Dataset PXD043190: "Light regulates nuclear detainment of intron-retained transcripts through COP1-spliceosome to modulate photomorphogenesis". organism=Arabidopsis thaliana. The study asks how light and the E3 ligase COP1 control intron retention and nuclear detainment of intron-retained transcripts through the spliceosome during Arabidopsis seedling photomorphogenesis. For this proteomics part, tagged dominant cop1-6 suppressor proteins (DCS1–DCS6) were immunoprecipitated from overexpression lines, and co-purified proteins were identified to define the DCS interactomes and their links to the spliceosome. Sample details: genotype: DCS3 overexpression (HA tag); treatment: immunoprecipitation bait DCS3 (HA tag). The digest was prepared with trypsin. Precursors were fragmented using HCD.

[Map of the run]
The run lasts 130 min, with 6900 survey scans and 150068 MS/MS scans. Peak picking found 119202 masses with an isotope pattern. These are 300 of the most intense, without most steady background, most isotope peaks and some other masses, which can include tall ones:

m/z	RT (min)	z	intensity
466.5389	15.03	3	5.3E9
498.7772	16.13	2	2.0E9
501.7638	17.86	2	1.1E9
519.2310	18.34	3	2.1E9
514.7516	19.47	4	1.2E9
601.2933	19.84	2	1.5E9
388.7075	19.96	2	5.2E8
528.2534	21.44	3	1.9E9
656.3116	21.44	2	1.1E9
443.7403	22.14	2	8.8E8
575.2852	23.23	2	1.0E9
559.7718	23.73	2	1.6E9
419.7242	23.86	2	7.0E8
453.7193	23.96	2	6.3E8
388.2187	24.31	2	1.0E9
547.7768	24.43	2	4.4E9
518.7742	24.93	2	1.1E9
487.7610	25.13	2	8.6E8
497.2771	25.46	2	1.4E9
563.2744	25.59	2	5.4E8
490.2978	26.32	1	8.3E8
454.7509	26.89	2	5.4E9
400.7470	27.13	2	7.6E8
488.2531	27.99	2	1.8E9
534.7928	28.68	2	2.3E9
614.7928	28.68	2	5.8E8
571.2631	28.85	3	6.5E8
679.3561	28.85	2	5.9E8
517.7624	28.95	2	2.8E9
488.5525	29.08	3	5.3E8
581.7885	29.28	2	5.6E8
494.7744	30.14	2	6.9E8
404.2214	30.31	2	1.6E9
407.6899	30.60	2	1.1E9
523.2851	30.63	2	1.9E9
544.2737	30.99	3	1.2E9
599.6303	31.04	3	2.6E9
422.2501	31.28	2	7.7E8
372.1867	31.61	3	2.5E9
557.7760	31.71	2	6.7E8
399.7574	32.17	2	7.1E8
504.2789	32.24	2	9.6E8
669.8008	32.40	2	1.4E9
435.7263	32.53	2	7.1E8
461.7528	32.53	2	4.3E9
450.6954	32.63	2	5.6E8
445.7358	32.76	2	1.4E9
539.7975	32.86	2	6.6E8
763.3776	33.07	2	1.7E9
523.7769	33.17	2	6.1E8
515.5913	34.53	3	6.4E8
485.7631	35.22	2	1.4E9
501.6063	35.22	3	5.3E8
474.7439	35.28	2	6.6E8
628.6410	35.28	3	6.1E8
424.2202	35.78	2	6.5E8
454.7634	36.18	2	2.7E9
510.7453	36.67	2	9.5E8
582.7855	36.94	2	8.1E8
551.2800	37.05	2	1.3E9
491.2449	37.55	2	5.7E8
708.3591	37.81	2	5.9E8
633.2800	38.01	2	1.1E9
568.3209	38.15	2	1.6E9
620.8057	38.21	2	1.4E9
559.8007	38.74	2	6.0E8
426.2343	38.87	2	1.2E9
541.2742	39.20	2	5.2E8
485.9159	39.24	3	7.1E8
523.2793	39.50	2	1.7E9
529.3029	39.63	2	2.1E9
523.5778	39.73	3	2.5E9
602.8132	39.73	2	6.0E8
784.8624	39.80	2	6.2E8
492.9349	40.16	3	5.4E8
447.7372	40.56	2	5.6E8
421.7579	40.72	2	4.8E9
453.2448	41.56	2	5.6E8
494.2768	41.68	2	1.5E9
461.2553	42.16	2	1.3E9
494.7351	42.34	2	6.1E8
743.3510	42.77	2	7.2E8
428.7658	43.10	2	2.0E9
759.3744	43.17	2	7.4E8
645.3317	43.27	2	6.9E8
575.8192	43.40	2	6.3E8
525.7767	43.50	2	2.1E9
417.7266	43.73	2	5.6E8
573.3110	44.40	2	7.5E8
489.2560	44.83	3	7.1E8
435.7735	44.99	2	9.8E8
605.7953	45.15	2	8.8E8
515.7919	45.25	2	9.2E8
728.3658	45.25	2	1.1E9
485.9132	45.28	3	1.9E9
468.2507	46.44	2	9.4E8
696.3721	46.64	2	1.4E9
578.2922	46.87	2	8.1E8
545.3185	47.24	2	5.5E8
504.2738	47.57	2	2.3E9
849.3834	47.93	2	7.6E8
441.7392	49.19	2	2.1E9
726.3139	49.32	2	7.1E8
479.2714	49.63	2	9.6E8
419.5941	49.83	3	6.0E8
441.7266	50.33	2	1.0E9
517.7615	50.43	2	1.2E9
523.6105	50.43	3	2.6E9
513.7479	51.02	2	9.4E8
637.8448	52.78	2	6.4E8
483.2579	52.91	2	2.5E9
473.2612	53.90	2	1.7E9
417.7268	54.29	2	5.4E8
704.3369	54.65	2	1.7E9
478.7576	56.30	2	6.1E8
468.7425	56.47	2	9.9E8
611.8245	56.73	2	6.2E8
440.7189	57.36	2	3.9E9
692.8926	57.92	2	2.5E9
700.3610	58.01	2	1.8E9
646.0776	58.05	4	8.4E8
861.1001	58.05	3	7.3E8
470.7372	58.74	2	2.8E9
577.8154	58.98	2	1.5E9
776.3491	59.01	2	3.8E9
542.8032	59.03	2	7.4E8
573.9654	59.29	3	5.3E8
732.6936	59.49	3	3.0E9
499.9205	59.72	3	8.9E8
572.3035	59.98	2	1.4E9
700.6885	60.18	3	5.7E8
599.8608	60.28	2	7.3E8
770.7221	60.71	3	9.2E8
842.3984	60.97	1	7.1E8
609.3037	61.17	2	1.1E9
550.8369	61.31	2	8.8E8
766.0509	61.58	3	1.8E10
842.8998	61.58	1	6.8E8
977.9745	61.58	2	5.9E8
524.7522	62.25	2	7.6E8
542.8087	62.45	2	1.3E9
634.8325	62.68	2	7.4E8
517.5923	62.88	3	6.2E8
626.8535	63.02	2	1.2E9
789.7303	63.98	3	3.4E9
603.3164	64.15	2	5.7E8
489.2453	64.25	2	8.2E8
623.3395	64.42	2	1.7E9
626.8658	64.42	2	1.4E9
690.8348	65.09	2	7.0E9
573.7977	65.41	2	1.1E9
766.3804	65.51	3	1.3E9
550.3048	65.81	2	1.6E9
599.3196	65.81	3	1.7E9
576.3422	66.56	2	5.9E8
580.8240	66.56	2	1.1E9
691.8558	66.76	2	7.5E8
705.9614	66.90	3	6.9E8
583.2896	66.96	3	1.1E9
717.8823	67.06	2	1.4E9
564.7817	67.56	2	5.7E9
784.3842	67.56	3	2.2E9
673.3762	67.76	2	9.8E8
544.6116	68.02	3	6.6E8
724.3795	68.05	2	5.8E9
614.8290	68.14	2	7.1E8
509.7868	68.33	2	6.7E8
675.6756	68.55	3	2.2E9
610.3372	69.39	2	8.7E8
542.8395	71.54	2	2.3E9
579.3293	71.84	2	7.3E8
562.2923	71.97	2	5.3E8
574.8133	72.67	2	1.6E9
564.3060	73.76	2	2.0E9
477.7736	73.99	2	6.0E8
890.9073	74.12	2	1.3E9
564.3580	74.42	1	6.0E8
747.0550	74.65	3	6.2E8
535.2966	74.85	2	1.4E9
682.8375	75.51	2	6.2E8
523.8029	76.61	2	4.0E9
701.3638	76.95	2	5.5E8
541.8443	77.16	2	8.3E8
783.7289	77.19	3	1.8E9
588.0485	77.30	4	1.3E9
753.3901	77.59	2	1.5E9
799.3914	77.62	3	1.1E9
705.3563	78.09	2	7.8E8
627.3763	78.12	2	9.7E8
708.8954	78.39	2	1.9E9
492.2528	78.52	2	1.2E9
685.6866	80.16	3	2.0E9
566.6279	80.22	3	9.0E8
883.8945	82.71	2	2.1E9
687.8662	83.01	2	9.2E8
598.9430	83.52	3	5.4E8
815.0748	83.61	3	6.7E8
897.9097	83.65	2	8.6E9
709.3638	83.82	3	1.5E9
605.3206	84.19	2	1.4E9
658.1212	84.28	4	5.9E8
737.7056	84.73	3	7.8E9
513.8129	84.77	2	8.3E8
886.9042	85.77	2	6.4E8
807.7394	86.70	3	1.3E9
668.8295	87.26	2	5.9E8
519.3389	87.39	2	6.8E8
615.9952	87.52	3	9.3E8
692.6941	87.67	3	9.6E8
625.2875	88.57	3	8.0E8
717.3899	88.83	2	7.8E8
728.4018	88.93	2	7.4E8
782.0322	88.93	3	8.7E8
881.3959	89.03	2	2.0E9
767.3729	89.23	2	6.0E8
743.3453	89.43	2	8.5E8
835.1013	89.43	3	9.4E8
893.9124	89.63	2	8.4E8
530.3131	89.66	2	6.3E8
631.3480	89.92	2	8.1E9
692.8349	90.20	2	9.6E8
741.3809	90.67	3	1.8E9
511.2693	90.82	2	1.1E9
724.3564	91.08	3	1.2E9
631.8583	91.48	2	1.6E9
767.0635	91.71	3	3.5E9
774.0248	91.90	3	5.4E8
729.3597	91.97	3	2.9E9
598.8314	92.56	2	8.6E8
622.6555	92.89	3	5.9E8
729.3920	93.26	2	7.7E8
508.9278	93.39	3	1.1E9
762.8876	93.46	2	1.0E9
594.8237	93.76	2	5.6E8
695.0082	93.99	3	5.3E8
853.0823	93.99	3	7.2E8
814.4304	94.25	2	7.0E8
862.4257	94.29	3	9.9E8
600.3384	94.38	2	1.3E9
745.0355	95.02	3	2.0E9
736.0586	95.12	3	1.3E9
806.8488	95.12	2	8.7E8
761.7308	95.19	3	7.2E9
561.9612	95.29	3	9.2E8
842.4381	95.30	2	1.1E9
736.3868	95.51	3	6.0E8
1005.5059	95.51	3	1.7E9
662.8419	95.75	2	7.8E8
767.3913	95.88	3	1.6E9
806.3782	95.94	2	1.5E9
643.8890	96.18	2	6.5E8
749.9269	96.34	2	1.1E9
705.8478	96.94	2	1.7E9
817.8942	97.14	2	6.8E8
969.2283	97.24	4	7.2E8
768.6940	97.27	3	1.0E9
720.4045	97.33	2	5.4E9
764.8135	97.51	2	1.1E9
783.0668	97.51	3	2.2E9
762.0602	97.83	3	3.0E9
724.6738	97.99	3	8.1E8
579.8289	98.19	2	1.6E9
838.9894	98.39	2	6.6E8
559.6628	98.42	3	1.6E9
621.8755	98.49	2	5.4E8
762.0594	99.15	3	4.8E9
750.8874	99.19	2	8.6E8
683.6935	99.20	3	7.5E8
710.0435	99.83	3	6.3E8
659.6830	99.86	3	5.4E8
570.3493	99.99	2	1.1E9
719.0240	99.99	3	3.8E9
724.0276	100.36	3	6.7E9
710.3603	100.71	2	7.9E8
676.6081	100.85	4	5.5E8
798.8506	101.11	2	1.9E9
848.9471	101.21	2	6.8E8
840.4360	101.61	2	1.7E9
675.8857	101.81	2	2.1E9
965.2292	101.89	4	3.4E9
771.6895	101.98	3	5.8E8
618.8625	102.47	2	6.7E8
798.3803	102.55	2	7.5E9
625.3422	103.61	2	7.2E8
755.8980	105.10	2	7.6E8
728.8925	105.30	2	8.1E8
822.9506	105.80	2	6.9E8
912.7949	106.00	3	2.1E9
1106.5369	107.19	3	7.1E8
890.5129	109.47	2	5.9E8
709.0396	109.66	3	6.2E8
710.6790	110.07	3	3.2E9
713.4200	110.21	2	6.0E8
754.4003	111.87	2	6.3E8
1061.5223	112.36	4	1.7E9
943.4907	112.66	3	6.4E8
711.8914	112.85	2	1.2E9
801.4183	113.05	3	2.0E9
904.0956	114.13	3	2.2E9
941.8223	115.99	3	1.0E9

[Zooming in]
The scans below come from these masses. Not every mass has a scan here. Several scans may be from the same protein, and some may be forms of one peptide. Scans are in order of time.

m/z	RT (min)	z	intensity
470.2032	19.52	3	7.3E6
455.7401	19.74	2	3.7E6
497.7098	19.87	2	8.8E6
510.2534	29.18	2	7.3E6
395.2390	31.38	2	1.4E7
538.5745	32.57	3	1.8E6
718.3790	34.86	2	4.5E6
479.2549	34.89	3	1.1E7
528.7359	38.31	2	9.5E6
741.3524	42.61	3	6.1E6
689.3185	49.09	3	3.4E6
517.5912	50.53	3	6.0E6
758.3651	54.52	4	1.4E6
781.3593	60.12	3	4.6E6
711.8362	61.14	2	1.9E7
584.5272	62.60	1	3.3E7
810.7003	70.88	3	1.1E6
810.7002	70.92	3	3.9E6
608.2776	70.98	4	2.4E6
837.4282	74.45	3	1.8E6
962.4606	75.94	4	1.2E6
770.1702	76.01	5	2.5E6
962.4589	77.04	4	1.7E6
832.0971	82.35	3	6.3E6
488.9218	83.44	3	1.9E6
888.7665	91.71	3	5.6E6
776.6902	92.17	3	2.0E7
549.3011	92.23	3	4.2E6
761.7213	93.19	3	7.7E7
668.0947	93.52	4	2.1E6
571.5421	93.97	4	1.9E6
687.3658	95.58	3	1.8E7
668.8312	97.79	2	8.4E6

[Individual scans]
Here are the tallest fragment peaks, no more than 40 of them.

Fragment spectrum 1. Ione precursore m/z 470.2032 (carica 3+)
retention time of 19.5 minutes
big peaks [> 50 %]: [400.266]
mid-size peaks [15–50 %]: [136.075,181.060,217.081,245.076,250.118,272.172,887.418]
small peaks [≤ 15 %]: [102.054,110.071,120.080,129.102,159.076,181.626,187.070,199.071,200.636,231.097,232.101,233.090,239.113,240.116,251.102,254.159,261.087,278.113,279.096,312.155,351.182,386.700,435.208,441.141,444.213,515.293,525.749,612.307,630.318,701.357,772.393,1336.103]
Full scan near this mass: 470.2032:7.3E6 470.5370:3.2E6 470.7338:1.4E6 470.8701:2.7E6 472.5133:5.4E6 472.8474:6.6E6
Peaks accounted for: 400.266 = y3 | 200.636 = y3^2 | 515.293 = y4 | 630.318 = y5 | 701.357 = y6 | 351.182 = y6^2 | 772.393 = y7 | 386.700 = y7^2 | 887.418 = y8 | 444.213 = y8^2 | 525.749 = y9^2 | 245.076 = b2 | 129.102 = y1-H2O | 612.307 = y5-H2O | 435.208 = y8-H2O^2 | 217.081 = a2 | 159.076 = int(DA-CO) | 187.070 = int(DA) | 250.118 = int(NY-CO) | 251.102 = int(YD-CO) | 254.159 = int(PR) | 278.113 = int(NY) | 279.096 = int(YD) | 102.054 = imm. E | 136.075 = imm. Y
Peptide call: DENYDAADDPRK 99%

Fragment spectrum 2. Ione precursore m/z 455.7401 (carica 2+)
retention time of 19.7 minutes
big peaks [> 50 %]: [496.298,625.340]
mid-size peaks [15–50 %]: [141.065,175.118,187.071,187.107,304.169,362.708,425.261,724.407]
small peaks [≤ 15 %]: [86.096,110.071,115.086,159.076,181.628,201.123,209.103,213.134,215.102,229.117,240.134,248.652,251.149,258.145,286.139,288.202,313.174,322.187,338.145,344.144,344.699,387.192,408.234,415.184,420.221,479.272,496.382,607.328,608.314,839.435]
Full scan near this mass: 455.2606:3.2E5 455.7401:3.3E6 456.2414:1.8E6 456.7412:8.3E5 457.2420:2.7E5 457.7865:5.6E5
Peaks accounted for: 175.118 = y1 | 288.202 = y2 | 425.261 = y3 | 496.298 = y4 | 248.652 = y4^2 | 625.340 = y5 | 313.174 = y5^2 | 724.407 = y6 | 362.708 = y6^2 | 839.435 = y7 | 420.221 = y7^2 | 187.071 = b2 | 286.139 = b3 | 415.184 = b4 | 408.234 = y3-NH3 | 479.272 = y4-NH3 | 607.328 = y5-H2O | 608.314 = y5-NH3 | 304.169 = y5-H2O^2 | 159.076 = a2 | 258.145 = a3 | 187.107 = int(DV-CO) | 201.123 = int(VE-CO) | 209.103 = int(AH) | 215.102 = int(DV) | 229.117 = int(VE) | 251.149 = int(HL) | 322.187 = int(AHL) | 338.145 = int(EAH) | 344.144 = int(DVE) | 86.096 = imm. L/I | 110.071 = imm. H
Peptide call: ADVEAHLR 99%

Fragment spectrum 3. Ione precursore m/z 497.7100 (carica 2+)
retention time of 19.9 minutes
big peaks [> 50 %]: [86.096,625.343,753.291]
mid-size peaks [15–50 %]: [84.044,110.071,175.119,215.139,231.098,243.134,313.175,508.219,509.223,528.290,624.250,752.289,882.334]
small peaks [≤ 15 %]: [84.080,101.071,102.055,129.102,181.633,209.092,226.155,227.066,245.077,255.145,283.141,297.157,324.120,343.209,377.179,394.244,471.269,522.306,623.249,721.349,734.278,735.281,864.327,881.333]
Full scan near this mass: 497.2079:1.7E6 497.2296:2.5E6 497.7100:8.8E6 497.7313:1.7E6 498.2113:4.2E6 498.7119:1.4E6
Peaks accounted for: 175.119 = y1 | 377.179 = y3 | 508.219 = y4 | 623.249 = y5 | 752.289 = y6 | 881.333 = y7 | 243.134 = b2 | 734.278 = y6-H2O | 215.139 = a2 | 84.044 = imm. E-H2O | 86.096 = imm. L/I | 102.055 = imm. E
Peptide call: IEEDMSDR 99%

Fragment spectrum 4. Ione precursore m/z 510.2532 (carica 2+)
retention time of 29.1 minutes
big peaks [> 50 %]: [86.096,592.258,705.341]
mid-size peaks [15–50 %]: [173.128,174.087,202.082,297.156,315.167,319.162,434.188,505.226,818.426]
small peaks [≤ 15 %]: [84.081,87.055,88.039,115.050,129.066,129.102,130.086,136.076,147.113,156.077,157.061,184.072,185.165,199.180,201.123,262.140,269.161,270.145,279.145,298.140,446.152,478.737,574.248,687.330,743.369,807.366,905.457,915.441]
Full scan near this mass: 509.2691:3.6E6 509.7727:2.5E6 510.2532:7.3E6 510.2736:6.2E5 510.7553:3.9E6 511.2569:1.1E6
Peaks accounted for: 147.113 = y1 | 262.140 = y2 | 319.162 = y3 | 434.188 = y4 | 505.226 = y5 | 592.258 = y6 | 705.341 = y7 | 818.426 = y8 | 905.457 = y9 | 202.082 = b2 | 315.167 = b3 | 129.102 = y1-H2O | 130.086 = y1-NH3 | 574.248 = y6-H2O | 687.330 = y7-H2O | 184.072 = b2-H2O | 297.156 = b3-H2O | 298.140 = b3-NH3 | 87.055 = a1 | 174.087 = a2 | 173.128 = int(SL-CO) | 201.123 = int(SL) | 84.081 = imm. K-NH3 | 86.096 = imm. L/I | 88.039 = imm. D
Peptide call: NSLLSADGDK 99%

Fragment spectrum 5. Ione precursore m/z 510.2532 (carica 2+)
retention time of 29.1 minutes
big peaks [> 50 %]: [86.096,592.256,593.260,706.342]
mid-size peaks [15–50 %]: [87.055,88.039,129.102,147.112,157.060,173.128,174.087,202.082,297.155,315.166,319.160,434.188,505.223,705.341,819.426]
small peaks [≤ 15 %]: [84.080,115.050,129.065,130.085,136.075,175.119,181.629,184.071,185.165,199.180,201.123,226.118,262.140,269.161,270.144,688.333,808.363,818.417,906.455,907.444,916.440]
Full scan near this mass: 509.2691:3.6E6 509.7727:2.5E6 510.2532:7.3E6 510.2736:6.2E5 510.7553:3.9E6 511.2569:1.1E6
Same precursor as scan 4 and at about the same time. Recurring here: that scan's y1, y2, y3, y4, y5, y6, y7 and y8.
Peaks accounted for: 147.112 = y1 | 262.140 = y2 | 319.160 = y3 | 434.188 = y4 | 505.223 = y5 | 592.256 = y6 | 705.341 = y7 | 818.417 = y8 | 202.082 = b2 | 315.166 = b3 | 129.102 = y1-H2O | 130.085 = y1-NH3 | 184.071 = b2-H2O | 297.155 = b3-H2O | 87.055 = a1 | 174.087 = a2 | 173.128 = int(SL-CO) | 201.123 = int(SL) | 84.080 = imm. K-NH3 | 86.096 = imm. L/I | 88.039 = imm. D
Peptide call: NSLLSADGDK 99%

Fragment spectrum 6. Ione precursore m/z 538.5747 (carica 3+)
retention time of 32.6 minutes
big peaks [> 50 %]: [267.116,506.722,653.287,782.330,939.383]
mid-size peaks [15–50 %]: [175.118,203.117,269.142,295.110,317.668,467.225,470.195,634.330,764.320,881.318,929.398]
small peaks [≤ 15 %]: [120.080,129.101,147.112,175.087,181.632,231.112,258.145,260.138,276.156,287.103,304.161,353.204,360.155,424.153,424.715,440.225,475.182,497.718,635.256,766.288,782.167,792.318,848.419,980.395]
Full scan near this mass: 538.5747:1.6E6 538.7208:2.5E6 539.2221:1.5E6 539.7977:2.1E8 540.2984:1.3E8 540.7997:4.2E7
Peaks accounted for: 147.112 = y1 | 276.156 = y2 | 635.256 = y5 | 766.288 = y6 | 881.318 = y7 | 980.395 = y8 | 269.142 = b5^2 | 634.330 = b6 | 317.668 = b6^2 | 848.419 = b8 | 424.715 = b8^2 | 129.101 = y1-H2O | 258.145 = y2-H2O | 203.117 = b4-NH3^2 | 260.138 = b5-H2O^2 | 440.225 = int(ARPD)
Peptide call: PARPDPVDMDEDEK 99%

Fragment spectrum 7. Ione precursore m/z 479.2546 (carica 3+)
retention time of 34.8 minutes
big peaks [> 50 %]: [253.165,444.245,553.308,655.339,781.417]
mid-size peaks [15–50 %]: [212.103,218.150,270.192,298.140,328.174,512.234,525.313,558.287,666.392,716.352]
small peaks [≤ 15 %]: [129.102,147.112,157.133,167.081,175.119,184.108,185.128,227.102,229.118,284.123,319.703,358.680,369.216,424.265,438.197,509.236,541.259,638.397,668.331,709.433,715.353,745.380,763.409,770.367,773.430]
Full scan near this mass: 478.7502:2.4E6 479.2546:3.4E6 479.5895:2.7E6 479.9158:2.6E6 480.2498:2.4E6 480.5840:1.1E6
Peaks accounted for: 147.112 = y1 | 218.150 = y2 | 444.245 = y4 | 558.287 = y5 | 655.339 = y6 | 328.174 = y6^2 | 770.367 = y7 | 270.192 = b2 | 424.265 = b4 | 553.308 = b5 | 666.392 = b6 | 781.417 = b7 | 129.102 = y1-H2O | 541.259 = y5-NH3 | 253.165 = b2-NH3 | 175.119 = b3-H2O^2 | 763.409 = b7-H2O | 525.313 = a5 | 638.397 = a6 | 184.108 = int(PN-CO) | 212.103 = int(PN) | 227.102 = int(PE) | 229.118 = int(ID) | 284.123 = int(PGE) | 298.140 = int(PEA) | 438.197 = int(PNPE) | 509.236 = int(PNPEA) | 512.234 = int(PGEID)
Peptide call: LRPGEIDPNPEAK 99%

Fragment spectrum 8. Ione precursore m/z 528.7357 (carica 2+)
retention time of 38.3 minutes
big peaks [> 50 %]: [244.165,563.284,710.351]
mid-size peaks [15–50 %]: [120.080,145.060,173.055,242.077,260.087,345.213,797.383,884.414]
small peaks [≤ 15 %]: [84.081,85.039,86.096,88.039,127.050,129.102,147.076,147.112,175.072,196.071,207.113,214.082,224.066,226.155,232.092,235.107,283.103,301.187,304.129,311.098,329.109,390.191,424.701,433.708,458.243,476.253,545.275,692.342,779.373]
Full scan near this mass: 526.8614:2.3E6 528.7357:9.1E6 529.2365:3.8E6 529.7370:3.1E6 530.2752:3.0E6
Peaks accounted for: 147.112 = y1 | 244.165 = y2 | 345.213 = y3 | 476.253 = y4 | 563.284 = y5 | 710.351 = y6 | 797.383 = y7 | 884.414 = y8 | 173.055 = b2 | 260.087 = b3 | 129.102 = y1-H2O | 226.155 = y2-H2O | 458.243 = y4-H2O | 545.275 = y5-H2O | 692.342 = y6-H2O | 779.373 = y7-H2O | 390.191 = y7-H2O^2 | 433.708 = y8-H2O^2 | 242.077 = b3-H2O | 329.109 = b4-H2O | 88.039 = a1 | 145.060 = a2 | 232.092 = a3 | 147.076 = int(SS-CO) | 175.072 = int(SS) | 207.113 = int(SF-CO) | 235.107 = int(SF) | 84.081 = imm. K-NH3 | 120.080 = imm. F
Peptide call: DGSSFSMTPK 99%

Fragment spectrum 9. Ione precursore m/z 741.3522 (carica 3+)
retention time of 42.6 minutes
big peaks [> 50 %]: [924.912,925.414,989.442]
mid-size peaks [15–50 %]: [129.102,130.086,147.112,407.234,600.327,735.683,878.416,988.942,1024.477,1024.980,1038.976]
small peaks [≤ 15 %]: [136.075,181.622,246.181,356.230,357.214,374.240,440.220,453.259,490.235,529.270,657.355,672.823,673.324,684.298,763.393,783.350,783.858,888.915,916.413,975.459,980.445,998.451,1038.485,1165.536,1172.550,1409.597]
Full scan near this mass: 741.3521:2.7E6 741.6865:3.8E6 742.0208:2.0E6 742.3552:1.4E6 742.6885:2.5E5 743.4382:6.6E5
Peaks accounted for: 147.112 = y1 | 246.181 = y2 | 374.240 = y3 | 657.355 = y6 | 407.234 = y7^2 | 529.270 = y9^2 | 1172.550 = y10 | 672.823 = y12^2 | 453.259 = b5 | 600.327 = b6 | 763.393 = b7 | 878.416 = b8 | 490.235 = b9^2 | 1165.536 = b11 | 1409.597 = b13 | 783.350 = b14^2 | 924.912 = b17^2 | 988.942 = b18^2 | 1038.485 = b19^2 | 129.102 = y1-H2O | 130.086 = y1-NH3 | 356.230 = y3-H2O | 357.214 = y3-NH3 | 989.442 = y18-NH3^2 | 1024.477 = y19-H2O^2 | 1024.980 = y19-NH3^2 | 916.413 = b17-NH3^2 | 735.683 = precursor-NH3^3 | 136.075 = imm. Y | 673.324 = y12^2 M+1 | 925.414 = b17^2 M+1
Peptide call: RAPAGFYDTADEDRPADQVK 99%

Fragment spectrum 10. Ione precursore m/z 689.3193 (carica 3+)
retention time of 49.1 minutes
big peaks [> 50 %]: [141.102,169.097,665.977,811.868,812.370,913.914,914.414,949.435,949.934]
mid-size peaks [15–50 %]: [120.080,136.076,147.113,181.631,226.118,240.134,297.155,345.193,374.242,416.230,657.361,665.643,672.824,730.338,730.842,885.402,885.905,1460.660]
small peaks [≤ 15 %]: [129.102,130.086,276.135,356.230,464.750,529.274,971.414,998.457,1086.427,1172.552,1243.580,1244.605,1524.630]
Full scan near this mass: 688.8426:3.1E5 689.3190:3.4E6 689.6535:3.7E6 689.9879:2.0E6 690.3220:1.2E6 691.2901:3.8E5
Compared with scan 9, the neutral mass is about 156.10 Da lighter. The peaks in common include scan 9's y1, y3, y6, y9^2, y10 and y12^2. Moved by the same mass: scan 9's b5 to 297.155 (b4 here).
Peaks accounted for: 147.113 = y1 | 374.242 = y3 | 657.361 = y6 | 464.750 = y8^2 | 529.274 = y9^2 | 1172.552 = y10 | 1243.580 = y11 | 672.824 = y12^2 | 730.338 = y13^2 | 811.868 = y14^2 | 885.402 = y15^2 | 913.914 = y16^2 | 949.435 = y17^2 | 665.643 = y18^3 | 169.097 = b2 | 240.134 = b3 | 297.155 = b4 | 129.102 = y1-H2O | 130.086 = y1-NH3 | 356.230 = y3-H2O | 141.102 = a2 | 226.118 = int(PAG) | 276.135 = int(AGF) | 120.080 = imm. F | 136.076 = imm. Y | 665.977 = y18^3 M+1 | 730.842 = y13^2 M+1 | 812.370 = y14^2 M+1 | 885.905 = y15^2 M+1 | 914.414 = y16^2 M+1 | 949.934 = y17^2 M+1
Peptide call: APAGFYDTADEDRPADQVK 99%

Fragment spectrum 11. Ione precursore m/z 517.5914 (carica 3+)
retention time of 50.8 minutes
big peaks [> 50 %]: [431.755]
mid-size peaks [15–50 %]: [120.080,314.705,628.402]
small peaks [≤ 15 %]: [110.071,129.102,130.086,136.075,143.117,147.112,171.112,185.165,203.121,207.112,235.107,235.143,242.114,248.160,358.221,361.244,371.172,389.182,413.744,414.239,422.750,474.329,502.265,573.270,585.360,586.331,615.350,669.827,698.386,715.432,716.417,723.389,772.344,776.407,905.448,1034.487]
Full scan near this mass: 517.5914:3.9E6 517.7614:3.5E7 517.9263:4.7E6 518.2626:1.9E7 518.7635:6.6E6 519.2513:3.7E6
Peaks accounted for: 147.112 = y1 | 776.407 = y6 | 905.448 = y7 | 1034.487 = y8 | 171.112 = b2 | 129.102 = y1-H2O | 130.086 = y1-NH3 | 573.270 = y9-NH3^2 | 143.117 = a2 | 120.080 = imm. F
Peptide call: VAAFQEEMENVRK 90%

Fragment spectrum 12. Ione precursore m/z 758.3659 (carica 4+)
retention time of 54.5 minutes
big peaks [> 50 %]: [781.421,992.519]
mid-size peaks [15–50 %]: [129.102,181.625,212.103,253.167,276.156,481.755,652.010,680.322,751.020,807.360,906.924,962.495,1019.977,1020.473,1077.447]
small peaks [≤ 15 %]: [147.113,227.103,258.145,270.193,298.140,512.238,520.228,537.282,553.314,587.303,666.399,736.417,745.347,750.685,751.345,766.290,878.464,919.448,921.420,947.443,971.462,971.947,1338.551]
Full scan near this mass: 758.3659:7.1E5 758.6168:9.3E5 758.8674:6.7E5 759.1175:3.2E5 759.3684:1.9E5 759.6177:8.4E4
Against scan 6, the neutral mass is about 1416.73 Da heavier. The peaks in common include scan 6's y1, y2 and y6.
Peaks accounted for: 147.113 = y1 | 276.156 = y2 | 520.228 = y4 | 766.290 = y6 | 1077.447 = y9 | 807.360 = y14^2 | 906.924 = y16^2 | 971.462 = y17^2 | 1019.977 = y18^2 | 680.322 = y18^3 | 750.685 = y20^3 | 270.193 = b2 | 553.314 = b5 | 666.399 = b6 | 781.421 = b7 | 878.464 = b8 | 992.519 = b9 | 652.010 = b18^3 | 129.102 = y1-H2O | 258.145 = y2-H2O | 253.167 = b2-NH3 | 212.103 = int(PN) | 227.103 = int(PE) | 298.140 = int(PEA) | 512.238 = int(PGEID) | 537.282 = int(PARPD) | 751.020 = y20^3 M+1 | 1020.473 = y18^2 M+1
Peptide call: LRPGEIDPNPEAKPARPDPVDMDEDEK 99%

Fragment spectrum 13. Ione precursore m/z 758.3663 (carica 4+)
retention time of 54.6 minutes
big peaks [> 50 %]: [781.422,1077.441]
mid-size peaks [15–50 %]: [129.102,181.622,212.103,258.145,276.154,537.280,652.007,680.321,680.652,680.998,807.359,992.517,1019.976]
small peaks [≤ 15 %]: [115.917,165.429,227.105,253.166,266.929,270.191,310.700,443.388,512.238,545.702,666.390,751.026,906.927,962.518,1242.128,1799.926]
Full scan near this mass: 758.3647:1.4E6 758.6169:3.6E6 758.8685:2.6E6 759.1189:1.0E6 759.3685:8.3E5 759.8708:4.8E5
Same precursor as scan 12 and at about the same time. Shared peaks include that scan's b9, b18^3, y2, y9, y14^2, y16^2, y18^2 and y18^3.
Peaks accounted for: 276.154 = y2 | 1077.441 = y9 | 807.359 = y14^2 | 906.927 = y16^2 | 1019.976 = y18^2 | 680.321 = y18^3 | 270.191 = b2 | 666.390 = b6 | 781.422 = b7 | 992.517 = b9 | 652.007 = b18^3 | 129.102 = y1-H2O | 258.145 = y2-H2O | 253.166 = b2-NH3 | 212.103 = int(PN) | 227.105 = int(PE) | 512.238 = int(PGEID) | 537.280 = int(PARPD) | 680.652 = y18^3 M+1
Peptide call: LRPGEIDPNPEAKPARPDPVDMDEDEK 90%

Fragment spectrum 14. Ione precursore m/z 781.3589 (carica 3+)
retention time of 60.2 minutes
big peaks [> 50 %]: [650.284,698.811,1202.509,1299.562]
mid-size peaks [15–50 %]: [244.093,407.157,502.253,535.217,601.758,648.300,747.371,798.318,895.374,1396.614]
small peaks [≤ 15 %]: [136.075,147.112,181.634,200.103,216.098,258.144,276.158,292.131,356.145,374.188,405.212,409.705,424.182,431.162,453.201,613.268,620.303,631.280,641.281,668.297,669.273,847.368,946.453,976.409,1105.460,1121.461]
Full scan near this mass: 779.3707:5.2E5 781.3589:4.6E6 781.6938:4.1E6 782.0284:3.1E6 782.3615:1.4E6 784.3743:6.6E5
Peaks accounted for: 147.112 = y1 | 276.158 = y2 | 502.253 = y4 | 847.368 = y7 | 976.409 = y8 | 1105.460 = y9 | 1202.509 = y10 | 601.758 = y10^2 | 1299.562 = y11 | 650.284 = y11^2 | 1396.614 = y12 | 698.811 = y12^2 | 244.093 = b2 | 407.157 = b3 | 535.217 = b4 | 648.300 = b5 | 747.371 = b6 | 258.144 = y2-H2O | 641.281 = y11-H2O^2 | 631.280 = b5-NH3 | 216.098 = a2 | 620.303 = a5 | 200.103 = int(AQ) | 292.131 = int(YQ) | 356.145 = int(PEE) | 405.212 = int(YQI) | 453.201 = int(PPEE) | 669.273 = int(PPEESE) | 136.075 = imm. Y
Peptide call: NEYQIVAQPPPEESEEPEEK 99%

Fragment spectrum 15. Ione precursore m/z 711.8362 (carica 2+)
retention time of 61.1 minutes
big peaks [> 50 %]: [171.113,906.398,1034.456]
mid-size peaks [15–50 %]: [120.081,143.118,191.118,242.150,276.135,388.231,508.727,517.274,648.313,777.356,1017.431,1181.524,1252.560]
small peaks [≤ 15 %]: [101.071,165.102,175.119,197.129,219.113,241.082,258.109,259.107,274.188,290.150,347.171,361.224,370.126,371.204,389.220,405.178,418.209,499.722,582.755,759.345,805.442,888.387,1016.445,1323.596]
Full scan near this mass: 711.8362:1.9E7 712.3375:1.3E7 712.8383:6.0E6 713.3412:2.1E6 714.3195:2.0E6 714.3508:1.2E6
Compared with scan 11, the neutral mass is about 128.09 Da lighter. Recurring here: that scan's b2. Moved by the same mass: scan 11's y6 to 648.313 (y5 here), y7 to 777.356 (y6 here).
Peaks accounted for: 175.119 = y1 | 274.188 = y2 | 388.231 = y3 | 648.313 = y5 | 777.356 = y6 | 1034.456 = y8 | 1181.524 = y9 | 1252.560 = y10 | 1323.596 = y11 | 171.113 = b2 | 242.150 = b3 | 389.220 = b4 | 517.274 = b5 | 906.398 = b8 | 759.345 = y6-H2O | 1016.445 = y8-H2O | 508.727 = y8-H2O^2 | 582.755 = y9-NH3^2 | 371.204 = b4-H2O | 888.387 = b8-H2O | 1017.431 = b9-H2O | 143.118 = a2 | 361.224 = a4 | 191.118 = int(AF-CO) | 219.113 = int(AF) | 258.109 = int(QE) | 276.135 = int(FQ) | 290.150 = int(AAF) | 347.171 = int(AFQ) | 405.178 = int(FQE) | 418.209 = int(AAFQ) | 101.071 = imm. Q | 120.081 = imm. F
Peptide call: VAAFQEEMENVR 99%

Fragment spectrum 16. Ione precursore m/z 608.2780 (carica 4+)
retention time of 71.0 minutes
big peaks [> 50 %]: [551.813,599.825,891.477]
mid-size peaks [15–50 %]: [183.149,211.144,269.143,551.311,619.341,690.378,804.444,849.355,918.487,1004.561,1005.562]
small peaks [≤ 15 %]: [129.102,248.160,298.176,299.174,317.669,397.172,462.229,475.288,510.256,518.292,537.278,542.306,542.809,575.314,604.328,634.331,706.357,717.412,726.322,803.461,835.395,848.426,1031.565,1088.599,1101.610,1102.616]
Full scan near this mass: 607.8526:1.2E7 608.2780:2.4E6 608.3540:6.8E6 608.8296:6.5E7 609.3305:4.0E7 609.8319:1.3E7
Relative to scan 6, the neutral mass is about 816.38 Da heavier. Recurring here: that scan's b5^2, b6, b6^2 and b8.
Peaks accounted for: 462.229 = y4 | 575.314 = y5 | 706.357 = y6 | 835.395 = y7 | 726.322 = y12^2 | 849.355 = y14^2 | 537.278 = b5 | 269.143 = b5^2 | 634.331 = b6 | 317.669 = b6^2 | 848.426 = b8
Peptide call: PARPDPVDMDEDEKEMLSEAR 90%

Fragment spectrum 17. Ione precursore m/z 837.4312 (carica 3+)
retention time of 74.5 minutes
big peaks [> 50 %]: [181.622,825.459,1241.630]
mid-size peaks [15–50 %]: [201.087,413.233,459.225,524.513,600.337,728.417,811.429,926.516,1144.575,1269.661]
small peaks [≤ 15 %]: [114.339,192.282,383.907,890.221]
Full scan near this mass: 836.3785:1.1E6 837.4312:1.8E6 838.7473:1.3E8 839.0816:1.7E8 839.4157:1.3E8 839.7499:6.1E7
Peaks accounted for: 728.417 = y8 | 825.459 = y9 | 413.233 = y9^2 | 926.516 = y10 | 1144.575 = y12 | 1241.630 = y13 | 600.337 = b5 | 811.429 = b7 | 1269.661 = b11 | 459.225 = int(PM(ox)LT)
Peptide call: KEIQTPNPM(ox)LTPSMTPGGAGLTPR 90%

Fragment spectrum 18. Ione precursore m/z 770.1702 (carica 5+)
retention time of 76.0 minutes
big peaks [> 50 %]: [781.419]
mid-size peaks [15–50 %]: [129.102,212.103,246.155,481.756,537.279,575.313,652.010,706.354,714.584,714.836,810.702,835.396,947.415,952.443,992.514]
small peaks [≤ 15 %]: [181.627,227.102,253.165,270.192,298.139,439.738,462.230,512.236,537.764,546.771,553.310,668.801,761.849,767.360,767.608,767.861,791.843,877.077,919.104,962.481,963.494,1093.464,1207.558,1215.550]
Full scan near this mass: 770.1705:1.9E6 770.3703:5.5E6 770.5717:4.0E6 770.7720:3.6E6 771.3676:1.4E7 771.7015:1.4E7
Compared with scan 13, this peptide measures about 816.38 Da heavier. Shared peaks include that scan's b2, b7, b9 and b18^3. Moved by the same mass, divided by the ion's charge: that scan's y14^2 to 1215.550 (y21^2 here), y18^3 to 952.443 (y25^3 here).
Peaks accounted for: 246.155 = y2 | 462.230 = y4 | 575.313 = y5 | 706.354 = y6 | 835.396 = y7 | 963.494 = y8 | 546.771 = y9^2 | 1207.558 = y10 | 668.801 = y11^2 | 791.843 = y13^2 | 947.415 = y16^2 | 1215.550 = y21^2 | 810.702 = y21^3 | 877.077 = y23^3 | 952.443 = y25^3 | 270.192 = b2 | 553.310 = b5 | 781.419 = b7 | 439.738 = b8^2 | 992.514 = b9 | 652.010 = b18^3 | 919.104 = b25^3 | 537.764 = y9-H2O^2 | 253.165 = b2-NH3 | 212.103 = int(PN) | 227.102 = int(PE) | 298.139 = int(PEA) | 512.236 = int(PGEID) | 537.279 = int(PARPD)
Peptide call: LRPGEIDPNPEAKPARPDPVDMDEDEKEMLSEAR 99%

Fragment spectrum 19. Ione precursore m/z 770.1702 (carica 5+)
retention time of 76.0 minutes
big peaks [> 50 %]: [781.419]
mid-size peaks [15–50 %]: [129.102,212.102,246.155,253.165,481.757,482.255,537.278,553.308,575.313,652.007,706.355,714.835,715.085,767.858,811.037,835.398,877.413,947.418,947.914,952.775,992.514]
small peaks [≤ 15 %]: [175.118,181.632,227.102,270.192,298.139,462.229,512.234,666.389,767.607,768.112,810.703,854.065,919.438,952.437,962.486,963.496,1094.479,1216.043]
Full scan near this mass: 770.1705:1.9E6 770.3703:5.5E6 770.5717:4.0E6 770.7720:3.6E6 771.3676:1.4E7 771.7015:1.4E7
Same precursor as scan 18 and at about the same time. Recurring here: that scan's y4, y5, y6, y7, y8, y16^2, y21^3 and y25^3.
Peaks accounted for: 175.118 = y1 | 246.155 = y2 | 462.229 = y4 | 575.313 = y5 | 706.355 = y6 | 835.398 = y7 | 963.496 = y8 | 482.255 = y8^2 | 947.418 = y16^2 | 810.703 = y21^3 | 952.437 = y25^3 | 270.192 = b2 | 553.308 = b5 | 666.389 = b6 | 781.419 = b7 | 992.514 = b9 | 652.007 = b18^3 | 253.165 = b2-NH3 | 212.102 = int(PN) | 227.102 = int(PE) | 298.139 = int(PEA) | 512.234 = int(PGEID) | 537.278 = int(PARPD) | 811.037 = y21^3 M+1 | 947.914 = y16^2 M+1
Peptide call: LRPGEIDPNPEAKPARPDPVDMDEDEKEMLSEAR 90%

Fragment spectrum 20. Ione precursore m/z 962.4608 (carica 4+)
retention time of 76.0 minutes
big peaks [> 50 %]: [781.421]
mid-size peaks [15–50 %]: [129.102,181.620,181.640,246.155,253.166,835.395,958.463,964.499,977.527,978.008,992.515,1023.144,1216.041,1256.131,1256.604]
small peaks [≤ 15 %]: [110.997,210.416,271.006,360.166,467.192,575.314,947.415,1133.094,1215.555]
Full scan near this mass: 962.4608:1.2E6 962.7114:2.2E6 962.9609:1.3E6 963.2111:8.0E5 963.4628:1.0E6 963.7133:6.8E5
Same neutral mass as scan 18, in a different charge state and at about the same time. The peaks in common include that scan's b7, b9, y2, y5, y7, y16^2 and y21^2.
Peaks accounted for: 246.155 = y2 | 575.314 = y5 | 835.395 = y7 | 947.415 = y16^2 | 1215.555 = y21^2 | 781.421 = b7 | 992.515 = b9 | 977.527 = b18^2 | 1133.094 = b21^2 | 1256.131 = b23^2 | 253.166 = b2-NH3
Peptide call: LRPGEIDPNPEAKPARPDPVDMDEDEKEMLSEAR 90%

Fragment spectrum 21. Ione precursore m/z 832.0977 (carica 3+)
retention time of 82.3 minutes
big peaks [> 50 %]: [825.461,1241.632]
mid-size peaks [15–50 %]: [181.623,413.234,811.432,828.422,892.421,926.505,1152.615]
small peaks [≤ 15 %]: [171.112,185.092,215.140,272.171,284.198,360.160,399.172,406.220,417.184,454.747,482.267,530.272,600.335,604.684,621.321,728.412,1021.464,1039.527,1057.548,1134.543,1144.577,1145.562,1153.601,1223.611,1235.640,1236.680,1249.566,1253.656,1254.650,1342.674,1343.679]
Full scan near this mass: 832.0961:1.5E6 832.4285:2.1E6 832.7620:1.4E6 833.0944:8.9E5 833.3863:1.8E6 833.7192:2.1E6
Compared with scan 17, the neutral mass is about 16.00 Da lighter. The peaks in common include that scan's b5, b7, y8, y9, y9^2, y10, y12 and y13. Shifted by that mass: scan 17's b11 to 1253.656.
Peaks accounted for: 272.171 = y2 | 728.412 = y8 | 825.461 = y9 | 413.234 = y9^2 | 926.505 = y10 | 1057.548 = y11 | 1144.577 = y12 | 1241.632 = y13 | 621.321 = y13^2 | 1342.674 = y14 | 600.335 = b5 | 811.432 = b7 | 406.220 = b7^2 | 454.747 = b8^2 | 1039.527 = b9 | 1152.615 = b10 | 1253.656 = b11 | 1223.611 = y13-H2O | 482.267 = b4-NH3 | 1235.640 = b11-H2O | 185.092 = int(PS) | 215.140 = int(LT) | 417.184 = int(TPSM) | 1254.650 = b11 M+1 | 1343.679 = y14 M+1
Peptide call: KEIQTPNPMLTPSMTPGGAGLTPR 99%
Probably co-isolated: AVLMDLEPGTM(ox)DSLR, 2+, precursor 832.40. Ions: 171.112 = b2 | 284.198 = b3 | 892.421 = y8 | 1021.464 = y9 | 1134.543 = y10

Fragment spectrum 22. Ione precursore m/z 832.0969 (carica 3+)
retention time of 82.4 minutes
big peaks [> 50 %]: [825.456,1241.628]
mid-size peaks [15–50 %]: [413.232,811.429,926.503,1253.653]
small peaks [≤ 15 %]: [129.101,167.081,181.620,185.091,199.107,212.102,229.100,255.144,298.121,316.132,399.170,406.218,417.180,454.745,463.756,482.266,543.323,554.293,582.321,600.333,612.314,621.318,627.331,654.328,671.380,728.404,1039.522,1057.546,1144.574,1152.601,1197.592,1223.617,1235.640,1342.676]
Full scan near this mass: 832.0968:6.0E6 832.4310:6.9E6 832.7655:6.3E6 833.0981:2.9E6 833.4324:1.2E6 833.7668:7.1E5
Same precursor as scan 21 and at about the same time. Recurring here: that scan's y9, y9^2, y10, y11, y12, y13, y13^2 and y14.
Peaks accounted for: 543.323 = y5 | 671.380 = y7 | 728.404 = y8 | 825.456 = y9 | 413.232 = y9^2 | 926.503 = y10 | 463.756 = y10^2 | 1057.546 = y11 | 1144.574 = y12 | 1241.628 = y13 | 621.318 = y13^2 | 1342.676 = y14 | 600.333 = b5 | 811.429 = b7 | 406.218 = b7^2 | 454.745 = b8^2 | 1039.522 = b9 | 1152.601 = b10 | 1253.653 = b11 | 627.331 = b11^2 | 255.144 = y2-NH3 | 1223.617 = y13-H2O | 612.314 = y13-H2O^2 | 582.321 = b5-H2O | 1235.640 = b11-H2O | 167.081 = int(PS-H2O) | 185.091 = int(PS) | 199.107 = int(TP) | 212.102 = int(PN) | 229.100 = int(PM) | 298.121 = int(PSM-H2O) | 316.132 = int(PSM) | 417.180 = int(TPSM) | 654.328 = int(PNPMLT)
Peptide call: KEIQTPNPMLTPSMTPGGAGLTPR 99%

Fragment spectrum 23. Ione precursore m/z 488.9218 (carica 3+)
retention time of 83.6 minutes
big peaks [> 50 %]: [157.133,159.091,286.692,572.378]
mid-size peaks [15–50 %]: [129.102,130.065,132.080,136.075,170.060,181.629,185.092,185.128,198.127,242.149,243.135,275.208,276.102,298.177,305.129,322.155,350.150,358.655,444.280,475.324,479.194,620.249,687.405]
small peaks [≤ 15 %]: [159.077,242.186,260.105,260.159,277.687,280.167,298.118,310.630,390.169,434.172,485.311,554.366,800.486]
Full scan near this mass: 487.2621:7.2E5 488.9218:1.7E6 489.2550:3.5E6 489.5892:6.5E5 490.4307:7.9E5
Peaks accounted for: 275.208 = y2 | 475.324 = y4 | 572.378 = y5 | 286.692 = y5^2 | 687.405 = y6 | 800.486 = y7 | 350.150 = b2 | 479.194 = b3 | 129.102 = y1-H2O | 554.366 = y5-H2O | 277.687 = y5-H2O^2 | 322.155 = a2 | 185.092 = int(PS) | 242.186 = int(IK) | 280.167 = int(PSI-H2O) | 298.177 = int(PSI) | 136.075 = imm. Y | 159.091 = imm. W
Peptide call: WYEWLDPSIKK 99%

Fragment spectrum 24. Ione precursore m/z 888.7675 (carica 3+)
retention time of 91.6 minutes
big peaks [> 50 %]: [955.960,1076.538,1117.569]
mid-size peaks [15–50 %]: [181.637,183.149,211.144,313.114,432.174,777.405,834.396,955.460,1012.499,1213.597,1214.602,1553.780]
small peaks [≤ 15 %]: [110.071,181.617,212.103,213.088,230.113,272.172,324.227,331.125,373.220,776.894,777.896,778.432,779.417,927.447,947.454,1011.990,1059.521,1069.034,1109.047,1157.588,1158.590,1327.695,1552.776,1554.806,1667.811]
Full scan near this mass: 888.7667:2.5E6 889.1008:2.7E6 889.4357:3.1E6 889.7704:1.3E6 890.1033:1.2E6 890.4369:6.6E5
Peaks accounted for: 272.172 = y2 | 373.220 = y3 | 1076.538 = y10 | 1213.597 = y11 | 1552.776 = y14 | 776.894 = y14^2 | 955.460 = y18^2 | 1011.990 = y19^2 | 331.125 = b3 | 432.174 = b4 | 1059.521 = y10-NH3 | 1158.590 = y22-H2O^2 | 313.114 = b3-H2O | 1667.811 = b16-H2O | 183.149 = int(PL-CO) | 211.144 = int(PL) | 212.103 = int(NP) | 230.113 = int(QT) | 324.227 = int(PLL) | 110.071 = imm. H | 1214.602 = y11 M+1
Peptide call: DSQTPLLGGENPELHPSDFTGVTPR 90%

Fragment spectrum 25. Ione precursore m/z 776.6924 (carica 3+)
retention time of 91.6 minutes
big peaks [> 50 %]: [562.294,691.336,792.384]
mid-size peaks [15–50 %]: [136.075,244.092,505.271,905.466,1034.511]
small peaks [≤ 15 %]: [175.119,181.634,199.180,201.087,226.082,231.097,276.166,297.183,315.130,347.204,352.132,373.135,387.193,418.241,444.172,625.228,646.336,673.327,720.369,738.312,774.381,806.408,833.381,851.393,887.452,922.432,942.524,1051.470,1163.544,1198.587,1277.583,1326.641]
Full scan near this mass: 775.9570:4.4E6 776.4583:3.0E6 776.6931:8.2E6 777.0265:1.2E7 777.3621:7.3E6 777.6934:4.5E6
Peaks accounted for: 175.119 = y1 | 276.166 = y2 | 347.204 = y3 | 418.241 = y4 | 505.271 = y5 | 562.294 = y6 | 691.336 = y7 | 792.384 = y8 | 905.466 = y9 | 1034.511 = y10 | 1163.544 = y11 | 352.132 = b3 | 625.228 = b6 | 738.312 = b7 | 851.393 = b8 | 922.432 = b9 | 1051.470 = b10 | 673.327 = y7-H2O | 887.452 = y9-H2O | 833.381 = b8-H2O | 201.087 = int(AE) | 226.082 = int(EN-H2O) | 231.097 = int(TE) | 244.092 = int(EN) | 315.130 = int(AEN) | 373.135 = int(ENE) | 444.172 = int(AENE) | 136.075 = imm. Y
Peptide call: MGYASDLLAENEELTEGSAATR 99%

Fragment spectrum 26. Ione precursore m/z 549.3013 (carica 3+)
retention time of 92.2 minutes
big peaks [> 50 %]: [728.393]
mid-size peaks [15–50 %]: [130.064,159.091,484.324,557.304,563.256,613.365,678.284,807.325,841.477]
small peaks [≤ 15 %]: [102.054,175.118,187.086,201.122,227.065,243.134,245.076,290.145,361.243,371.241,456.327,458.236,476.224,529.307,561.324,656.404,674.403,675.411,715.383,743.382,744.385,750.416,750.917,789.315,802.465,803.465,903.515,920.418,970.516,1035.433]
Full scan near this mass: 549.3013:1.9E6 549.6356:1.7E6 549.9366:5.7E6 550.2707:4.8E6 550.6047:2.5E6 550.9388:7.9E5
Peaks accounted for: 361.243 = y3 | 561.324 = y5 | 674.403 = y6 | 802.465 = y7 | 903.515 = y8 | 458.236 = b4 | 557.304 = b5 | 743.382 = b6 | 529.307 = a5 | 715.383 = a6 | 102.054 = imm. E | 159.091 = imm. W
Peptide call: RAETVWTQIEATLK 99%
Probably co-isolated: RLTLEDLEDSWDR, 3+, precursor 549.94. Ions: 175.118 = y1 | 290.145 = y2 | 371.241 = b3 | 476.224 = y3 | 484.324 = b4 | 563.256 = y4 | 613.365 = b5 | 678.284 = y5 | 728.393 = b6 | 807.325 = y6 | 841.477 = b7 | 970.516 = b8 | 1035.433 = y8

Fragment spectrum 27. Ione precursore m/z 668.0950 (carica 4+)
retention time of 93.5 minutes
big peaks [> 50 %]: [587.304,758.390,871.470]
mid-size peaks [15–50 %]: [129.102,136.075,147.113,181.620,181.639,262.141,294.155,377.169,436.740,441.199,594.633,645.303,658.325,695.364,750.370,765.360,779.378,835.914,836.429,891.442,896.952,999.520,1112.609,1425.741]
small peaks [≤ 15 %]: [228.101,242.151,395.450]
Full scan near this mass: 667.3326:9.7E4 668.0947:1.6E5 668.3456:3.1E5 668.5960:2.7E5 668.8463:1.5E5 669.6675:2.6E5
Peaks accounted for: 147.113 = y1 | 262.141 = y2 | 377.169 = y3 | 587.304 = y5 | 294.155 = y5^2 | 750.370 = y6 | 658.325 = y11^2 | 779.378 = y13^2 | 835.914 = y14^2 | 645.303 = b5 | 758.390 = b6 | 871.470 = b7 | 999.520 = b8 | 1112.609 = b9 | 129.102 = y1-H2O | 891.442 = y15-NH3^2 | 242.151 = int(LQ) | 441.199 = int(PLDD) | 136.075 = imm. Y
Peptide call: MVREELLQLLEHDNAKYPLDDK 99%

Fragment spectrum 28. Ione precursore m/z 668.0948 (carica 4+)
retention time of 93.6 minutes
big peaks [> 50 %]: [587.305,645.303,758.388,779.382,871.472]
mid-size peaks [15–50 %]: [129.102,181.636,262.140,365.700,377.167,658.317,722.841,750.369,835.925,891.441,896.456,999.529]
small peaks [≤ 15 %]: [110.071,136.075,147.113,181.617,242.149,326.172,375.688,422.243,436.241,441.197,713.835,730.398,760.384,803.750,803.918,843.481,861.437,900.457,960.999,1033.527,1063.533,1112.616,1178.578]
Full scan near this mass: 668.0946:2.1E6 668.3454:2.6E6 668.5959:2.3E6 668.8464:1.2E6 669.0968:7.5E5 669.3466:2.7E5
Same precursor as scan 27 and at about the same time. The peaks in common include that scan's y1, y2, y3, y5, y6, y11^2, y13^2 and y14^2.
Peaks accounted for: 147.113 = y1 | 262.140 = y2 | 377.167 = y3 | 587.305 = y5 | 750.369 = y6 | 375.688 = y6^2 | 1178.578 = y10 | 658.317 = y11^2 | 722.841 = y12^2 | 779.382 = y13^2 | 835.925 = y14^2 | 645.303 = b5 | 758.388 = b6 | 871.472 = b7 | 436.241 = b7^2 | 999.529 = b8 | 1112.616 = b9 | 803.918 = b13^2 | 896.456 = b15^2 | 129.102 = y1-H2O | 861.437 = y7-NH3 | 713.835 = y12-H2O^2 | 891.441 = y15-NH3^2 | 1033.527 = b17-NH3^2 | 730.398 = a6 | 843.481 = a7 | 242.149 = int(LQ) | 326.172 = int(PLD) | 441.197 = int(PLDD) | 110.071 = imm. H | 136.075 = imm. Y
Peptide call: MVREELLQLLEHDNAKYPLDDK 99%

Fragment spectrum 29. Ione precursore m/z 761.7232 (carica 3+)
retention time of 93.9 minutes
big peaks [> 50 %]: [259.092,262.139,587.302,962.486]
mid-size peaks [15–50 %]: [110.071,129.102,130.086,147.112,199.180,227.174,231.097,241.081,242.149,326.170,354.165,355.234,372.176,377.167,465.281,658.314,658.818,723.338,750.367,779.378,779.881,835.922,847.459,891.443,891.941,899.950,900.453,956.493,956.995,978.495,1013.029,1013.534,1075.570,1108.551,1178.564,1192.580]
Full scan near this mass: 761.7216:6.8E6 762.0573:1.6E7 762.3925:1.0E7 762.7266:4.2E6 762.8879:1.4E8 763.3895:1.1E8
Against scan 28, the neutral mass is about 386.20 Da lighter. Recurring here: that scan's y2, y3, y5, y6, y10, y11^2, y13^2 and y14^2. Moved by the same mass: that scan's b6 to 372.176 (b3 here).
Peaks accounted for: 147.112 = y1 | 262.139 = y2 | 377.167 = y3 | 587.302 = y5 | 750.367 = y6 | 1178.564 = y10 | 658.314 = y11^2 | 779.378 = y13^2 | 835.922 = y14^2 | 899.950 = y15^2 | 956.493 = y16^2 | 1013.029 = y17^2 | 259.092 = b2 | 372.176 = b3 | 129.102 = y1-H2O | 130.086 = y1-NH3 | 891.443 = y15-NH3^2 | 241.081 = b2-H2O | 354.165 = b3-H2O | 231.097 = a2 | 199.180 = int(LL-CO) | 227.174 = int(LL) | 242.149 = int(LQ) | 326.170 = int(PLD) | 355.234 = int(LLQ) | 110.071 = imm. H | 658.818 = y11^2 M+1 | 779.881 = y13^2 M+1 | 891.941 = y15-NH3^2 M+1 | 900.453 = y15^2 M+1 | 956.995 = y16^2 M+1 | 1013.534 = y17^2 M+1
Peptide call: EELLQLLEHDNAKYPLDDK 99%

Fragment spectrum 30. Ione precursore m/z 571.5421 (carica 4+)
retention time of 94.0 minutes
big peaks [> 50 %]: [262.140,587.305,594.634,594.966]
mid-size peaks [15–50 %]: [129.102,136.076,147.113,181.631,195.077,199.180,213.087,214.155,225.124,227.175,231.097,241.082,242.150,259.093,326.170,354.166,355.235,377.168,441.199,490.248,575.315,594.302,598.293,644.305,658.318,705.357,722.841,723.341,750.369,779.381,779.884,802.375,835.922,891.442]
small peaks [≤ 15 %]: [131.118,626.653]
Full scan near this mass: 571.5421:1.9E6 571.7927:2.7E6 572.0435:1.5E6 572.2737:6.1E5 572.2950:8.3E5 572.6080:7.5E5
The same neutral mass as scan 29, at another charge and at about the same time. Recurring here: scan 29's y1, y2, y3, y5, y6, y11^2, y13^2 and y14^2.
Peaks accounted for: 147.113 = y1 | 262.140 = y2 | 377.168 = y3 | 490.248 = y4 | 587.305 = y5 | 750.369 = y6 | 658.318 = y11^2 | 722.841 = y12^2 | 779.381 = y13^2 | 835.922 = y14^2 | 259.093 = b2 | 129.102 = y1-H2O | 891.442 = y15-NH3^2 | 241.082 = b2-H2O | 354.166 = b3-H2O | 231.097 = a2 | 199.180 = int(LL-CO) | 214.155 = int(LQ-CO) | 227.175 = int(LL) | 242.150 = int(LQ) | 326.170 = int(PLD) | 355.235 = int(LLQ) | 441.199 = int(PLDD) | 136.076 = imm. Y | 723.341 = y12^2 M+1 | 779.884 = y13^2 M+1
Peptide call: EELLQLLEHDNAKYPLDDK 99%

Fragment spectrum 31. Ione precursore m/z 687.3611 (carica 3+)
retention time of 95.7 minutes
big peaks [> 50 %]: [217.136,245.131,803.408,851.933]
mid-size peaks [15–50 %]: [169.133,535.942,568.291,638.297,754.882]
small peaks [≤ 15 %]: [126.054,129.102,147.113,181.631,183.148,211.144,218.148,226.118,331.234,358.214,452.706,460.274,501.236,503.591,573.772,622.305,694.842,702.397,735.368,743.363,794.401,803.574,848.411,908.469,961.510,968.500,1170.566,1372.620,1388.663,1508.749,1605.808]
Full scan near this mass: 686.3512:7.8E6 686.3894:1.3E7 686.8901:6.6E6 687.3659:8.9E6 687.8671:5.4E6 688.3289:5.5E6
Peaks accounted for: 147.113 = y1 | 218.148 = y2 | 331.234 = y3 | 460.274 = y4 | 702.397 = y6 | 968.500 = y8 | 1170.566 = y10 | 1508.749 = y13 | 754.882 = y13^2 | 1605.808 = y14 | 803.408 = y14^2 | 851.933 = y15^2 | 568.291 = y15^3 | 908.469 = y16^2 | 245.131 = b2 | 358.214 = b3 | 129.102 = y1-H2O | 794.401 = y14-H2O^2 | 217.136 = a2 | 183.148 = int(LP-CO) | 211.144 = int(LP) | 226.118 = int(PQ)
Peptide call: LMLPPPQISDHELEEIAK 99%

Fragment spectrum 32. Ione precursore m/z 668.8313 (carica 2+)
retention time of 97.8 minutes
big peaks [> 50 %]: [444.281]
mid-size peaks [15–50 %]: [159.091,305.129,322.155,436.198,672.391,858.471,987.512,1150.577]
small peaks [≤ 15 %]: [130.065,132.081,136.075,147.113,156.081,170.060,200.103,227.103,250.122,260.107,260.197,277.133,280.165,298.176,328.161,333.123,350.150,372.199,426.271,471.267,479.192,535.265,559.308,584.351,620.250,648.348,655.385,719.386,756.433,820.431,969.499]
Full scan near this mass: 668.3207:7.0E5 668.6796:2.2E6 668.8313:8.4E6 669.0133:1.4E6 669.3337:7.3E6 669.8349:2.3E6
Compared with scan 23, the neutral mass is about 128.10 Da lighter. Recurring here: that scan's b2 and b3. Moved by the same mass: that scan's y2 to 147.113 (y1 here), y5 to 444.281 (y4 here), y6 to 559.308 (y5 here), y7 to 672.391 (y6 here).
Peaks accounted for: 147.113 = y1 | 260.197 = y2 | 444.281 = y4 | 559.308 = y5 | 672.391 = y6 | 858.471 = y7 | 987.512 = y8 | 1150.577 = y9 | 350.150 = b2 | 479.192 = b3 | 426.271 = y4-H2O | 969.499 = y8-H2O | 322.155 = a2 | 280.165 = int(PSI-H2O) | 298.176 = int(PSI) | 136.075 = imm. Y | 159.091 = imm. W
Peptide call: WYEWLDPSIK 99%

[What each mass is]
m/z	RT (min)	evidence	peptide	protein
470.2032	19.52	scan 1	DENYDAADDPRK	CDC5
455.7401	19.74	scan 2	ADVEAHLR	CDC5
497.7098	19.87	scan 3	IEEDMSDR	CDC5
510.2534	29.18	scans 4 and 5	NSLLSADGDK	CDC5
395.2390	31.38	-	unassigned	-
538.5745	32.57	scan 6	PARPDPVDMDEDEK	CDC5
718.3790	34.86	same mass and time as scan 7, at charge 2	LRPGEIDPNPEAK	CDC5
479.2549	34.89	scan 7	LRPGEIDPNPEAK	CDC5
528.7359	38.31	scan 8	DGSSFSMTPK	CDC5
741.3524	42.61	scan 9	RAPAGFYDTADEDRPADQVK	CDC5
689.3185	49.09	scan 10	APAGFYDTADEDRPADQVK	CDC5
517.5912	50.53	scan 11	VAAFQEEMENVRK	CDC5
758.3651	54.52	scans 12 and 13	LRPGEIDPNPEAKPARPDPVDMDEDEK	CDC5
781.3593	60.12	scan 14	NEYQIVAQPPPEESEEPEEK	CDC5
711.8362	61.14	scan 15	VAAFQEEMENVR	CDC5
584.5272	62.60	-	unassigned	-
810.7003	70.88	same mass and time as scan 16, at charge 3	PARPDPVDMDEDEKEMLSEAR	CDC5
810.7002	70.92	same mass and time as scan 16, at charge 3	PARPDPVDMDEDEKEMLSEAR	CDC5
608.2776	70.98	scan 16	PARPDPVDMDEDEKEMLSEAR	CDC5
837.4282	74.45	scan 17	KEIQTPNPM(ox)LTPSMTPGGAGLTPR	CDC5
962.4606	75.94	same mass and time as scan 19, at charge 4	LRPGEIDPNPEAKPARPDPVDMDEDEKEMLSEAR	CDC5
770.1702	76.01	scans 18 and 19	LRPGEIDPNPEAKPARPDPVDMDEDEKEMLSEAR	CDC5
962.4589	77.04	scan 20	LRPGEIDPNPEAKPARPDPVDMDEDEKEMLSEAR	CDC5
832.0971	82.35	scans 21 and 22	KEIQTPNPMLTPSMTPGGAGLTPR	CDC5
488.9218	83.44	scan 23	WYEWLDPSIKK	CDC5
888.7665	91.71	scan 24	DSQTPLLGGENPELHPSDFTGVTPR	CDC5
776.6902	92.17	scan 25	MGYASDLLAENEELTEGSAATR	CDC5
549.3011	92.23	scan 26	RAETVWTQIEATLK	CDC5
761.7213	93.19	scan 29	EELLQLLEHDNAKYPLDDK	CDC5
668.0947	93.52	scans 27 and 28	MVREELLQLLEHDNAKYPLDDK	CDC5
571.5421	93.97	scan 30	EELLQLLEHDNAKYPLDDK	CDC5
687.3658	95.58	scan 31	LMLPPPQISDHELEEIAK	CDC5
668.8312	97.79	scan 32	WYEWLDPSIK	CDC5

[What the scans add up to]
- Scans 1, 2, 3, 4, 5, 6, 7, 8, 9, 10, 11, 12, 13, 14, 15, 16, 17, 18, 19, 20, 21, 22, 23, 24, 25, 26, 27, 28, 29, 30, 31 and 32: 24 peptides of Cell division cycle 5-like protein (CDC5, P92948). These scans cover residues 49-59, 110-155, 218-237, 251-258, 295-334, 377-401, 403-426, 434-443, 489-516, 556-565, 580-601, 690-702 and 728-741 of its 844 residues.